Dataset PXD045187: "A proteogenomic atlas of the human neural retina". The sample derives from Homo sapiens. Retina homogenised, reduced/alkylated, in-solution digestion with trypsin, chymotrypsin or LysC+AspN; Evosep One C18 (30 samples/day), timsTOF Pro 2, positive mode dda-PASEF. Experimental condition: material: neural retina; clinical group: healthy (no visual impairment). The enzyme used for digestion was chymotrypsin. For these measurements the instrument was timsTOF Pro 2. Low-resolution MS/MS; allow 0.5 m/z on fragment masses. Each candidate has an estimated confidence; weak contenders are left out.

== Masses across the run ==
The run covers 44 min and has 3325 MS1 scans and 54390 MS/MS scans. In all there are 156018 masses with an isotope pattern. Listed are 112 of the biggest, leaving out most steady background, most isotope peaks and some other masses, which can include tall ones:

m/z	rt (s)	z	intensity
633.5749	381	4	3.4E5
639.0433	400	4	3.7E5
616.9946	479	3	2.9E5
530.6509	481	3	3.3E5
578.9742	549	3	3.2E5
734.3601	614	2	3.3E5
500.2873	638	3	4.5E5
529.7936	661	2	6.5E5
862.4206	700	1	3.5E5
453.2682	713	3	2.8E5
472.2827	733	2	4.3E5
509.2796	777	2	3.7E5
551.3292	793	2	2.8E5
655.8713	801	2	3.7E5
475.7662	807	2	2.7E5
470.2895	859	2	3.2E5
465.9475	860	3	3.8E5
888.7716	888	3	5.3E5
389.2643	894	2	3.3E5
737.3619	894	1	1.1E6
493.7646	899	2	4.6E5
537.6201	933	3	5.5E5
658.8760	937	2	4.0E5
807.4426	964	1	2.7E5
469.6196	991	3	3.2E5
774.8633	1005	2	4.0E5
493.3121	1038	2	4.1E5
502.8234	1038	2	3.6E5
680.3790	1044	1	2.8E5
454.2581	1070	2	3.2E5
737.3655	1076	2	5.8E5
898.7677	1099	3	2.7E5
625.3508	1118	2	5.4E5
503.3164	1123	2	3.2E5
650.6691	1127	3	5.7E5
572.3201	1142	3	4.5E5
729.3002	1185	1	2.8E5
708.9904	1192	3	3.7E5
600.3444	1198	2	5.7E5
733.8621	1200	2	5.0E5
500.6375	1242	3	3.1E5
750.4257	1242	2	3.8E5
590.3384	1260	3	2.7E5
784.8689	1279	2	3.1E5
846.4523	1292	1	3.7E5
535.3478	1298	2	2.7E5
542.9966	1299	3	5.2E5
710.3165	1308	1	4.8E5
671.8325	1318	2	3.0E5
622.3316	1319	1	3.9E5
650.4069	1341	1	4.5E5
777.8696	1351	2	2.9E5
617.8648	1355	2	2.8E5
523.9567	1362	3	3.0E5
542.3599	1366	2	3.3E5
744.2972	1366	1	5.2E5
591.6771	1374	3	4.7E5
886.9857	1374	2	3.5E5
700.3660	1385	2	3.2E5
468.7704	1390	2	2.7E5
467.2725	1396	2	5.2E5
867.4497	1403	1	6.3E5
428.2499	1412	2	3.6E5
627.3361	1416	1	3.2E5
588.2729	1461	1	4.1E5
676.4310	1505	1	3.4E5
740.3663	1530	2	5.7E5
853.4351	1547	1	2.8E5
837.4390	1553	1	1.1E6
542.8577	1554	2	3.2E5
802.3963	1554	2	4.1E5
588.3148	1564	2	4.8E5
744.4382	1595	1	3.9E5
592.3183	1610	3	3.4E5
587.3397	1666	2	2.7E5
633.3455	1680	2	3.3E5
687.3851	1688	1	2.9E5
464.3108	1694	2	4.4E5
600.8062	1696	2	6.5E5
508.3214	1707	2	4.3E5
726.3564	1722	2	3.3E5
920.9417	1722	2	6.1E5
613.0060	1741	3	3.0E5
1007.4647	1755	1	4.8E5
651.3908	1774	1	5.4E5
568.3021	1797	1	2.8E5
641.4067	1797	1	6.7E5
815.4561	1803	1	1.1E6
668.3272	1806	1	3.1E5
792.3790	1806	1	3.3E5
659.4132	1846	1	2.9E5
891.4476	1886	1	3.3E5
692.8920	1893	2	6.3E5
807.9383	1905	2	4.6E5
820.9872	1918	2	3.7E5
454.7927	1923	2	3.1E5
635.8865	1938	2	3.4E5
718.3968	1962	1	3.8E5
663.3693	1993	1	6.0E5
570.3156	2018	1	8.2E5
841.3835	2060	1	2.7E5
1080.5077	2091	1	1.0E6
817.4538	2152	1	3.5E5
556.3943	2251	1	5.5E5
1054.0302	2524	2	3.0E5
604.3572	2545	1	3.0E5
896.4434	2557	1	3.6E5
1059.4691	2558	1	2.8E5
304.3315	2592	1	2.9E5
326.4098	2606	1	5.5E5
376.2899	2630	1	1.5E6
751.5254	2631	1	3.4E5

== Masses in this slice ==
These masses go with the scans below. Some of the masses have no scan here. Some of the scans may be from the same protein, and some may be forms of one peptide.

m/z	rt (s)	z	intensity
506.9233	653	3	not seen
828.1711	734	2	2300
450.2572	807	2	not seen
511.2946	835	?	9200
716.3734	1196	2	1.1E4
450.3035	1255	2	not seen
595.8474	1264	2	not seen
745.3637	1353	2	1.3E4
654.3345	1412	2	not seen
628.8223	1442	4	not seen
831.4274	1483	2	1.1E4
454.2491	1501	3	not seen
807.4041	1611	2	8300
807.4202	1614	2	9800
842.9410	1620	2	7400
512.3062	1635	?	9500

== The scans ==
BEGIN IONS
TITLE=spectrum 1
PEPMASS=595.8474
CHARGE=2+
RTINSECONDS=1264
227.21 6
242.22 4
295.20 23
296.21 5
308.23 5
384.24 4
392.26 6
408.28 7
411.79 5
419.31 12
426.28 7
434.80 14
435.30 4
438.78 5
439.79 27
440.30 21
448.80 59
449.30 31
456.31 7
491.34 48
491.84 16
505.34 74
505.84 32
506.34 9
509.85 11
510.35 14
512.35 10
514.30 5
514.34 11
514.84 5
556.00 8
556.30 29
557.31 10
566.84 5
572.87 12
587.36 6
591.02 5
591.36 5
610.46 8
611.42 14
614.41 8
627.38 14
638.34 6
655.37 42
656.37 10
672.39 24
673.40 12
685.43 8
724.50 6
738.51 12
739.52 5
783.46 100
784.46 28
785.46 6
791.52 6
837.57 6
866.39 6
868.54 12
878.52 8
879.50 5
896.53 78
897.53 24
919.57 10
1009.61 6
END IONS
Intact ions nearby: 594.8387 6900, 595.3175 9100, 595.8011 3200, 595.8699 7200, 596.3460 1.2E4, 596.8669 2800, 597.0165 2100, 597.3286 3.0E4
Proposed sequence: GDVQRVKILY - 99%
Protein: Polypyrimidine tract-binding protein 2 (PTBP2, Q9UKA9)
Labelled peaks: {"y2+": 295.20, "y3+": 408.28, "y6+": 791.52, "y7+": 919.57, "y8++": 509.85, "b5+": 556.30, "b6+": 655.37, "b7+": 783.46, "b8+": 896.53, "b8++": 448.80, "b9+": 1009.61, "b9++": 505.34, "b6-NH3+": 638.34, "b8-H2O+": 878.52, "a6+": 627.38, "a8+": 868.54, "b5+ isotope": 557.31, "b6+ isotope": 656.37, "b7+ isotope": 784.46, "b8+ isotope": 897.53}

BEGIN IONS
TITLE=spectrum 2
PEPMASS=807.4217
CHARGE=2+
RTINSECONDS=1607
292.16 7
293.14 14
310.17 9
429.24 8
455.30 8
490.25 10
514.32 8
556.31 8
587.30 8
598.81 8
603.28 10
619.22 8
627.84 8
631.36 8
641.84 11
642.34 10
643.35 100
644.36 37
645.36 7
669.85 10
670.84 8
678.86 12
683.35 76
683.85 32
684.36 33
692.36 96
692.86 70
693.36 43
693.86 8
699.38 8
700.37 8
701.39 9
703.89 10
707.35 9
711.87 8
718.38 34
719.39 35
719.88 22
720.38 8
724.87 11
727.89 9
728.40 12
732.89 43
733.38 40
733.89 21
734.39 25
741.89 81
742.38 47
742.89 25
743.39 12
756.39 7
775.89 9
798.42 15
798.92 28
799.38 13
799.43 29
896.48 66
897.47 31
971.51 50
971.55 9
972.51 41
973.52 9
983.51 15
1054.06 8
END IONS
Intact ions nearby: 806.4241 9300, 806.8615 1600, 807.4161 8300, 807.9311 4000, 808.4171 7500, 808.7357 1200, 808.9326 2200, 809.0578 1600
Proposed sequence: AAGRVGMPGVSAGGNTVL - 99%
Protein: Polypyrimidine tract-binding protein 2 (PTBP2, Q9UKA9)
Labelled peaks: {"y7+": 631.36, "y8+": 718.38, "y11+": 971.51, "b5+": 455.30, "b7+": 643.35, "b10+": 896.48, "b11+": 983.51, "b13++": 556.31, "b15++": 641.84, "b16++": 692.36, "b17++": 741.89, "y4-NH3+": 429.24, "y8-NH3+": 701.39, "prec-H2O++": 798.42, "b7+ isotope": 644.36, "b10+ isotope": 897.47}

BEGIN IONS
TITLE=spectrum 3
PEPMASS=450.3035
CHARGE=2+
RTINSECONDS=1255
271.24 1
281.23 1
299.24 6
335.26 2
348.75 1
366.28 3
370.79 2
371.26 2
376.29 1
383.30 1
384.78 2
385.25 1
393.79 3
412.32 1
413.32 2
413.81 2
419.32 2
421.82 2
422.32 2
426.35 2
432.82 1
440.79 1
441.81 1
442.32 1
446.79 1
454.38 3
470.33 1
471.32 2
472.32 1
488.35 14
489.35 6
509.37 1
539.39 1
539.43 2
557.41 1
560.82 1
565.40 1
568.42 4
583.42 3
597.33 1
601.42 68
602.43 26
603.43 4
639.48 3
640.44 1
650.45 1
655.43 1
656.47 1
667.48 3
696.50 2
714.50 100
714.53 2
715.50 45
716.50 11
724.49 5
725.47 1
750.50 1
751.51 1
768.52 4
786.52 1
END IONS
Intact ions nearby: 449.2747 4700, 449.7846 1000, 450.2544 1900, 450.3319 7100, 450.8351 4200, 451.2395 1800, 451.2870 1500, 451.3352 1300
Proposed sequence: GKIIRVTL - 99%
Protein: Polypyrimidine tract-binding protein 2 (PTBP2, Q9UKA9)
Labelled peaks: {"y4+": 488.35, "y5+": 601.42, "y6+": 714.50, "y7++": 421.82, "b3+": 299.24, "b5+": 568.42, "b6+": 667.48, "b7+": 768.52, "y4-NH3+": 471.32, "y5-H2O+": 583.42, "a6+": 639.48, "y4+ isotope": 489.35, "y5+ isotope": 602.43}

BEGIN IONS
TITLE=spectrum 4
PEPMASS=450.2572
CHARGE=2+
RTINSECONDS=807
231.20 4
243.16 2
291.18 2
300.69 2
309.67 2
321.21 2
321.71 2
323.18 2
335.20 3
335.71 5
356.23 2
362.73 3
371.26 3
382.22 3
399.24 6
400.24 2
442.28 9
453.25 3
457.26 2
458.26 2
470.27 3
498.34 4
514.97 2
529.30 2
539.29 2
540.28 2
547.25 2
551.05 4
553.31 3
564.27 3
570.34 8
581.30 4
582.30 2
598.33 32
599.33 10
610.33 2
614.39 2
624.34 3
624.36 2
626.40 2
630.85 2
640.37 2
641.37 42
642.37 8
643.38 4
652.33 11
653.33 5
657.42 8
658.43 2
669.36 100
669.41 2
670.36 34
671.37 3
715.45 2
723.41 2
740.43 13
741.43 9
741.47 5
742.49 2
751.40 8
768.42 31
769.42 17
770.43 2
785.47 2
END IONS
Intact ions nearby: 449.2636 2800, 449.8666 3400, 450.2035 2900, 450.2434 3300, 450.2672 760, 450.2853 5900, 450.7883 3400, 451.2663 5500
Proposed sequence: NQRAQAVL - 99%
Protein: Polypyrimidine tract-binding protein 2 (PTBP2, Q9UKA9)
Labelled peaks: {"y2+": 231.20, "y6+": 657.42, "y7+": 785.47, "b2+": 243.16, "b3+": 399.24, "b4+": 470.27, "b5+": 598.33, "b6+": 669.36, "b7+": 768.42, "y6-NH3+": 640.37, "b3-NH3+": 382.22, "b4-NH3+": 453.25, "b5-NH3+": 581.30, "b6-NH3+": 652.33, "b7-NH3+": 751.40, "a3+": 371.26, "a5+": 570.34, "a6+": 641.37, "a7+": 740.43, "b3+ isotope": 400.24, "b5+ isotope": 599.33, "b6-NH3+ isotope": 653.33, "y6+ isotope": 658.43, "b7+ isotope": 769.42}

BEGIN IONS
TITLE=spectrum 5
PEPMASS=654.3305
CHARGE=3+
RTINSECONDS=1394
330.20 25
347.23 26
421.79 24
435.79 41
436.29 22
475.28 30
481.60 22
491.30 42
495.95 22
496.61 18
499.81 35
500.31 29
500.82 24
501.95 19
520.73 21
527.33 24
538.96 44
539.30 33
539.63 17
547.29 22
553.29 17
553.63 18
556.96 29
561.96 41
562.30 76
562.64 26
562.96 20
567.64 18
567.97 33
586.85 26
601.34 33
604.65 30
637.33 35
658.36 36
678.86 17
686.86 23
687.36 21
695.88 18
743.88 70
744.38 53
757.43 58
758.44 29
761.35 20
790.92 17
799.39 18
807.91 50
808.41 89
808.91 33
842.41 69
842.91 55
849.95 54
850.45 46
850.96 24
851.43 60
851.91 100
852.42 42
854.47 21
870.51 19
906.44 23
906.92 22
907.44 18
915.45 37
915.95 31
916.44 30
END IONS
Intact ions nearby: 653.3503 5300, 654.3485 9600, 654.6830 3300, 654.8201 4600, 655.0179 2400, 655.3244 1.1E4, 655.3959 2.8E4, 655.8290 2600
Proposed sequence: NKKDSALIQMADGNQSQL - 99%
Protein: Polypyrimidine tract-binding protein 2 (PTBP2, Q9UKA9)
Labelled peaks: {"y3+": 347.23, "y4+": 475.28, "y7+": 761.35, "b7+": 757.43, "b8+": 870.51, "b8++": 435.79, "b9++": 499.81, "b12++": 658.36, "b13++": 686.86, "b14++": 743.88, "b15++": 807.91, "b16++": 851.91, "b17++": 915.45, "y3-NH3+": 330.20, "b7+ isotope": 758.44}

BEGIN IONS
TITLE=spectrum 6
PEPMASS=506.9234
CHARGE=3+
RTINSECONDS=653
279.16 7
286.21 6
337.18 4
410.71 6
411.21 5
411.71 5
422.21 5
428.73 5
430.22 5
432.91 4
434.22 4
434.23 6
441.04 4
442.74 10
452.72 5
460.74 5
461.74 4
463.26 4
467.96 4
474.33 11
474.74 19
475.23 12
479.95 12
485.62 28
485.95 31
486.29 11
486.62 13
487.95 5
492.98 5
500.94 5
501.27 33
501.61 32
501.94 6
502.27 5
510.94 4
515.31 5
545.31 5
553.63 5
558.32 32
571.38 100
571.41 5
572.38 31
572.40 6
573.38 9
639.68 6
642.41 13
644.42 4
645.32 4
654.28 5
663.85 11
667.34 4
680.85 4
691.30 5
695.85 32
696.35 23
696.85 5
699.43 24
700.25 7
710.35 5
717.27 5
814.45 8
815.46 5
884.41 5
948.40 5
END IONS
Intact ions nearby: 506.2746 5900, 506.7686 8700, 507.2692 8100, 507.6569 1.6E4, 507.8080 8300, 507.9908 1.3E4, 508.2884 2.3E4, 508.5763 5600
Proposed sequence: KGEDKM[+15.9949]DGAPSRVL - 99%
Protein: Polypyrimidine tract-binding protein 2 (PTBP2, Q9UKA9)
Labelled peaks: {"y4+": 474.33, "y5+": 571.38, "y6+": 642.41, "y7+": 699.43, "y8+": 814.45, "y10++": 545.31, "y12++": 667.34, "y13++": 695.85, "b4+": 430.22, "b5+": 558.32, "b7++": 410.71, "b9+": 948.40, "b9++": 474.74, "prec-H2O+++": 501.27, "y7+ isotope": 700.25, "y8+ isotope": 815.46}

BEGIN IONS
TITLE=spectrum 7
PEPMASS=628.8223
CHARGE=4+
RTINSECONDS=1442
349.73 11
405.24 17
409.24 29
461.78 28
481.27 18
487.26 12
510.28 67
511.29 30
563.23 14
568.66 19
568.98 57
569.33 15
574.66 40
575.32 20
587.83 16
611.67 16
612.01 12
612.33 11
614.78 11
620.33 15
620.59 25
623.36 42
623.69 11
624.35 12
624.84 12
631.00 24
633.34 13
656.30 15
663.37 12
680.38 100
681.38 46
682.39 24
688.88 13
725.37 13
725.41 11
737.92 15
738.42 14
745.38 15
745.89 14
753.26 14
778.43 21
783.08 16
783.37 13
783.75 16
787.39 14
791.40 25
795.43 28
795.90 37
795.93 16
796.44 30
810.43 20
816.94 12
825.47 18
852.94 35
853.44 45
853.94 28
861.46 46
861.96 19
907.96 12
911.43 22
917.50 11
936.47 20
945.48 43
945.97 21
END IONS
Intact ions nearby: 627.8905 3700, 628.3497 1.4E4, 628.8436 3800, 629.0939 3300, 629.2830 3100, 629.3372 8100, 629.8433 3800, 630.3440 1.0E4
Proposed sequence: SKHQTVQLPREGLDDQGLTKDF - 99%
Protein: Polypyrimidine tract-binding protein 2 (PTBP2, Q9UKA9)
Labelled peaks: {"y3+": 409.24, "y4+": 510.28, "y5+": 623.36, "y6+": 680.38, "b4+": 481.27, "b8++": 461.78, "b13++": 737.92, "b14++": 795.43, "b17++": 945.48, "y15+++ or b15+++": 568.98, "b6-H2O+ or y6-NH3+": 663.37, "b7-H2O+ or y7-NH3+": 791.40, "y4+ isotope": 511.29}

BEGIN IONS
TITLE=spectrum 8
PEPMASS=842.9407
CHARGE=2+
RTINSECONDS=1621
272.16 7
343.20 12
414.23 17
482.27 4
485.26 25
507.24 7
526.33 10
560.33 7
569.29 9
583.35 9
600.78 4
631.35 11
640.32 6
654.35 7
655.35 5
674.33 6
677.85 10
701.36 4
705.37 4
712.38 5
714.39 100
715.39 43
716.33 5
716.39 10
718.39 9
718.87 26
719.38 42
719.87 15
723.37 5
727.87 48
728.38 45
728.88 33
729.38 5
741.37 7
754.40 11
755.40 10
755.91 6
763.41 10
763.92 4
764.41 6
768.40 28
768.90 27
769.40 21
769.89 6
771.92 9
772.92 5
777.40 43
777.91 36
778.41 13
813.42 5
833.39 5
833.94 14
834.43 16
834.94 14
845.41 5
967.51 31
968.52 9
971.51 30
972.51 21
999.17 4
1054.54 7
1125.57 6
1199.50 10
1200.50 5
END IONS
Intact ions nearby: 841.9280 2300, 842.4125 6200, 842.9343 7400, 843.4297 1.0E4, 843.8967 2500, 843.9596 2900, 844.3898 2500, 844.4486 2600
Against scan 2, this peptide measures about 71.04 Da heavier. Recurring here: scan 2's y7+, y8+ and y11+. Moved by the same mass, divided by the ion's charge: scan 2's b5+ to 526.33 (b6+ here), b7+ to 714.39 (b8+ here), b10+ to 967.51 (b11+ here), b11+ to 1054.54 (b12+ here), b16++ to 727.87 (b17++ here).
Proposed sequence: AAAGRVGMPGVSAGGNTVL - 99%
Protein: Polypyrimidine tract-binding protein 2 (PTBP2, Q9UKA9)
Labelled peaks: {"y6+": 560.33, "y7+": 631.35, "y8+": 718.39, "y11+": 971.51, "y17++": 771.92, "b6+": 526.33, "b7+": 583.35, "b8+": 714.39, "b11+": 967.51, "b12+": 1054.54, "b13+": 1125.57, "b17++": 727.87, "b18++": 777.40, "y5-H2O+": 485.26, "y8-NH3+": 701.36, "prec-H2O++": 833.94, "b8+ isotope": 715.39, "b11+ isotope": 968.52, "y11+ isotope": 972.51}

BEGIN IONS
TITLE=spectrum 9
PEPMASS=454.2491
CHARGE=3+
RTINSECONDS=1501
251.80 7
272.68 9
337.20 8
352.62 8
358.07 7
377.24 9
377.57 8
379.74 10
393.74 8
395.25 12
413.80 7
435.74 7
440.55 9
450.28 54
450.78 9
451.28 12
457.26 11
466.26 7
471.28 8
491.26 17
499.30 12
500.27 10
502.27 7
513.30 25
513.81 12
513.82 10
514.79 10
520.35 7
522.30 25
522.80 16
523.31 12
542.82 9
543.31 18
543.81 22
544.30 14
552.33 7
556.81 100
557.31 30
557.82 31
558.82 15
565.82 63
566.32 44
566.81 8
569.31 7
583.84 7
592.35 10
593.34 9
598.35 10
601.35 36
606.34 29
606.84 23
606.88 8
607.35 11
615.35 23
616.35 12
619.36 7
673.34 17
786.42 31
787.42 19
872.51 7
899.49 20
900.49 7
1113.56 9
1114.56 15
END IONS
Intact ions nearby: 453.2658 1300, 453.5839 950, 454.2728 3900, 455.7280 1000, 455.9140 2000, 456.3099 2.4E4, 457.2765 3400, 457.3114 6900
Proposed sequence: KRGSDELLSGSVL - 99%
Protein: Polypyrimidine tract-binding protein 2 (PTBP2, Q9UKA9)
Labelled peaks: {"b5++": 272.68, "b6+": 673.34, "b6++": 337.20, "b7+": 786.42, "b7++": 393.74, "b8+": 899.49, "b8++": 450.28, "b10++": 522.30, "b11++": 565.82, "b12++": 615.35, "b10-H2O++": 513.30, "b11-H2O++": 556.81, "b12-H2O++": 606.34, "b7+ isotope": 787.42, "b8+ isotope": 900.49}

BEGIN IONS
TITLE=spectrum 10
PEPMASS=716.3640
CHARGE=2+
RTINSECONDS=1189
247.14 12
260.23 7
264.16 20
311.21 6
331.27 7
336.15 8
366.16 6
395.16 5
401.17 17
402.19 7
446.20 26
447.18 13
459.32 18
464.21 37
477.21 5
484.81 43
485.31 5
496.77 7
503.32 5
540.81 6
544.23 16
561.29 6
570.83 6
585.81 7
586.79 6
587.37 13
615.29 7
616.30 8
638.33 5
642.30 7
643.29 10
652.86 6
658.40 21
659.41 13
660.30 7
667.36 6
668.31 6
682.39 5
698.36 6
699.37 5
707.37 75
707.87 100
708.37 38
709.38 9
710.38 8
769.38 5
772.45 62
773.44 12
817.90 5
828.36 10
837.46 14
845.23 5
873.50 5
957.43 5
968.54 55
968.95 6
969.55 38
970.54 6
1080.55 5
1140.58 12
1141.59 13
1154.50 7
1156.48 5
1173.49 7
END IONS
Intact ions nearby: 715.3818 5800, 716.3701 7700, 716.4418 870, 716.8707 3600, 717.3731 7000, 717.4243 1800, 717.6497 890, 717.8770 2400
Proposed sequence: QYGDPVNAQQAKL - 99%
Protein: Polypyrimidine tract-binding protein 2 (PTBP2, Q9UKA9)
Labelled peaks: {"y2+": 260.23, "y3+": 331.27, "y4+": 459.32, "y5+": 587.37, "y6+": 658.40, "y7+": 772.45, "y9+": 968.54, "y9++": 484.81, "y11+": 1140.58, "y11++": 570.83, "b4+": 464.21, "b5+": 561.29, "b6+": 660.30, "b4-H2O+": 446.20, "b5-NH3+": 544.23, "b6-H2O+": 642.30, "b6-NH3+": 643.29, "b8-NH3+": 828.36, "b11-H2O+": 1154.50, "a2+": 264.16, "prec-H2O++": 707.37, "y7+ isotope": 773.44}

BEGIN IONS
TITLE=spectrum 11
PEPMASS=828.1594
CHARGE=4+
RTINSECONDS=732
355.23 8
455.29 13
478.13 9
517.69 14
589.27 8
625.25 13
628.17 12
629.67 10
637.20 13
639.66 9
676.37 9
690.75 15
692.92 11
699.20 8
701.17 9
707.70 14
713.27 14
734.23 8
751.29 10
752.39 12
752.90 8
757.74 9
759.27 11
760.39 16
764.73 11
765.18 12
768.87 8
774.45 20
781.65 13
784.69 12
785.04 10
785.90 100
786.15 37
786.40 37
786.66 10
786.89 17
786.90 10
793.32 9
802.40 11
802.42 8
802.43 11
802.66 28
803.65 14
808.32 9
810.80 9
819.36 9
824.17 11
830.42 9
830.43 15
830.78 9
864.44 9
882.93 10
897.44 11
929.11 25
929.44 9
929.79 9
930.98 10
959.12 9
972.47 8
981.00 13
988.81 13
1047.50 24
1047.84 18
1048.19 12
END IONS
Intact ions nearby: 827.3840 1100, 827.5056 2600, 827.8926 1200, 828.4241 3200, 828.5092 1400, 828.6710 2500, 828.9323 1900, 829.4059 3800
Proposed sequence: no reliable match

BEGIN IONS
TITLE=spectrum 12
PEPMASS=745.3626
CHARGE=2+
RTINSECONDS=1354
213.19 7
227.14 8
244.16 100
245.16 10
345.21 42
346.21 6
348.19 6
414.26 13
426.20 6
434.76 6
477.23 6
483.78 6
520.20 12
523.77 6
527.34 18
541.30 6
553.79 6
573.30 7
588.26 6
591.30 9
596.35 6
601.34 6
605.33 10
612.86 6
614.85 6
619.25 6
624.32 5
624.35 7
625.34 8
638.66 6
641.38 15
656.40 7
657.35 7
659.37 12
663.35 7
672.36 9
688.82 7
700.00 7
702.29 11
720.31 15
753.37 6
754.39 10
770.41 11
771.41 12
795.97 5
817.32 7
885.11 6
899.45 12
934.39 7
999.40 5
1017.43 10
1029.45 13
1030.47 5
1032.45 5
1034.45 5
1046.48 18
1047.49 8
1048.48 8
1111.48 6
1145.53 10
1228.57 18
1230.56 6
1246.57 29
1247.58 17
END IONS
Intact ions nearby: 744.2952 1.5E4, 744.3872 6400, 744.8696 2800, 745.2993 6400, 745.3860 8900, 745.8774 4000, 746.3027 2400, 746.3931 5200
Proposed sequence: LVSNLNEEM[+15.9949]VTPQ - 99%
Protein: Polypyrimidine tract-binding protein 2 (PTBP2, Q9UKA9)
Labelled peaks: {"y2+": 244.16, "y3+": 345.21, "y5+": 591.30, "y6+": 720.31, "b2+": 213.19, "b4+": 414.26, "b5+": 527.34, "b6+": 641.38, "b7+": 770.41, "b8+": 899.45, "b9+": 1046.48, "b10+": 1145.53, "b11+": 1246.57, "y2-NH3+": 227.14, "y4-H2O+": 426.20, "y5-H2O+": 573.30, "y6-H2O+": 702.29, "b6-NH3+": 624.35, "b7-NH3+": 753.37, "b9-NH3+": 1029.45, "b11-H2O+": 1228.57, "b9-NH3+ isotope": 1030.47, "b9+ isotope": 1047.49, "b11+ isotope": 1247.58}

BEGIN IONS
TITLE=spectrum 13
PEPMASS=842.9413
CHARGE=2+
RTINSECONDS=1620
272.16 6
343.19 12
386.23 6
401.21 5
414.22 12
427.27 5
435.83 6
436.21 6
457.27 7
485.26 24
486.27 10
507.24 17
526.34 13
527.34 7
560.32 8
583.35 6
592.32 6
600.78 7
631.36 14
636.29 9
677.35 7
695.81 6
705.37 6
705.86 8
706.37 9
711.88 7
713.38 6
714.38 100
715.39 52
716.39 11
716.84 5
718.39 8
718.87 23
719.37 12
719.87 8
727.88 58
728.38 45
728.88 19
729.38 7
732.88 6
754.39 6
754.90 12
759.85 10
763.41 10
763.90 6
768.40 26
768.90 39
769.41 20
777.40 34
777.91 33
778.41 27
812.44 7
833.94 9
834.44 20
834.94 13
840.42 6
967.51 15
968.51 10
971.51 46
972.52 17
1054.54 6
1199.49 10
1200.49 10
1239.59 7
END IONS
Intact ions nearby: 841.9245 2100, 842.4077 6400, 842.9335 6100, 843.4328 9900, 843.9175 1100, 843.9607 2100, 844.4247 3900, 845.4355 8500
The same precursor as scan 8 and at about the same time. Recurring here: that scan's b11+, b12+, b17++, b18++, y6+, y7+, y8+ and y11+.
Proposed sequence: AAAGRVGMPGVSAGGNTVL - 99%
Protein: Polypyrimidine tract-binding protein 2 (PTBP2, Q9UKA9)
Labelled peaks: {"y6+": 560.32, "y7+": 631.36, "y8+": 718.39, "y11+": 971.51, "b5+": 427.27, "b6+": 526.34, "b7+": 583.35, "b8+": 714.38, "b11+": 967.51, "b12+": 1054.54, "b15+": 1239.59, "b16++": 677.35, "b17++": 727.88, "b18++": 777.40, "y5-H2O+": 485.26, "a10+": 840.42, "prec-H2O++": 833.94, "b8+ isotope": 715.39, "b11+ isotope": 968.51, "y11+ isotope": 972.52}

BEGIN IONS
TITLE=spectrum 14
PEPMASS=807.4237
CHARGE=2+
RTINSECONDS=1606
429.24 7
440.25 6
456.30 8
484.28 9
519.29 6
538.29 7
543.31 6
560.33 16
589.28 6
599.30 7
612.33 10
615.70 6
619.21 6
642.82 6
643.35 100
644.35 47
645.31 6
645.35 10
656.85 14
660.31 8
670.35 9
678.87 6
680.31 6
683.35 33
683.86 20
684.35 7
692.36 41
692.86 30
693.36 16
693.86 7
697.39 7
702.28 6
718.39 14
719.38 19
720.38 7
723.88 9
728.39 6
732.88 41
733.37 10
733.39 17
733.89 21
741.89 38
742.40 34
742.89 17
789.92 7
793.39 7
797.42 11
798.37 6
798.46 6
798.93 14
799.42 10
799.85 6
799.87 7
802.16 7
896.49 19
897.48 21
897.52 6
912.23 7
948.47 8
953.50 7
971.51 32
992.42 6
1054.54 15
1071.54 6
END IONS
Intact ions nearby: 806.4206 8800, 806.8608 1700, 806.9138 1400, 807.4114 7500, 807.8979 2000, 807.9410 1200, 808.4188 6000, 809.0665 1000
The same precursor as scan 2 and at about the same time. Shared peaks include scan 2's b7+, b10+, b16++, b17++, y8+ and y11+.
Proposed sequence: AAGRVGMPGVSAGGNTVL - 90%
Protein: Polypyrimidine tract-binding protein 2 (PTBP2, Q9UKA9)
Labelled peaks: {"y6+": 560.33, "y8+": 718.39, "y11+": 971.51, "b7+": 643.35, "b9+": 797.42, "b10+": 896.49, "b12+": 1054.54, "b16++": 692.36, "b17++": 741.89, "y4-NH3+": 429.24, "y6-NH3+": 543.31, "y11-H2O+": 953.50, "a6+": 484.28, "b7+ isotope": 644.35, "b9+ isotope": 798.37}

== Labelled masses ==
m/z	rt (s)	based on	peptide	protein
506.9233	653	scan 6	KGEDKM[+15.9949]DGAPSRVL	PTBP2
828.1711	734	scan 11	unassigned	-
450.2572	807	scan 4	NQRAQAVL	PTBP2
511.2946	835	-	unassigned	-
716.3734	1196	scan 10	QYGDPVNAQQAKL	PTBP2
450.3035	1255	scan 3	GKIIRVTL	PTBP2
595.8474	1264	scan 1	GDVQRVKILY	PTBP2
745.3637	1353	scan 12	LVSNLNEEM[+15.9949]VTPQ	PTBP2
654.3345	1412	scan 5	NKKDSALIQMADGNQSQL	PTBP2
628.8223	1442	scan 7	SKHQTVQLPREGLDDQGLTKDF	PTBP2
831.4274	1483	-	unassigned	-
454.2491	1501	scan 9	KRGSDELLSGSVL	PTBP2
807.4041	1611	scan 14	AAGRVGMPGVSAGGNTVL	PTBP2
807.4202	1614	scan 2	AAGRVGMPGVSAGGNTVL	PTBP2
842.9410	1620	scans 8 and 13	AAAGRVGMPGVSAGGNTVL	PTBP2
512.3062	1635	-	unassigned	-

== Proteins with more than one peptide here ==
- Scans 1, 2, 3, 4, 5, 6, 7, 8, 9, 10, 12, 13 and 14: 11 peptides of Polypyrimidine tract-binding protein 2 (PTBP2, Q9UKA9). These scans cover residues 13-25, 48-61, 143-150, 224-236, 322-353, 363-390 and 402-431 of its 531 residues.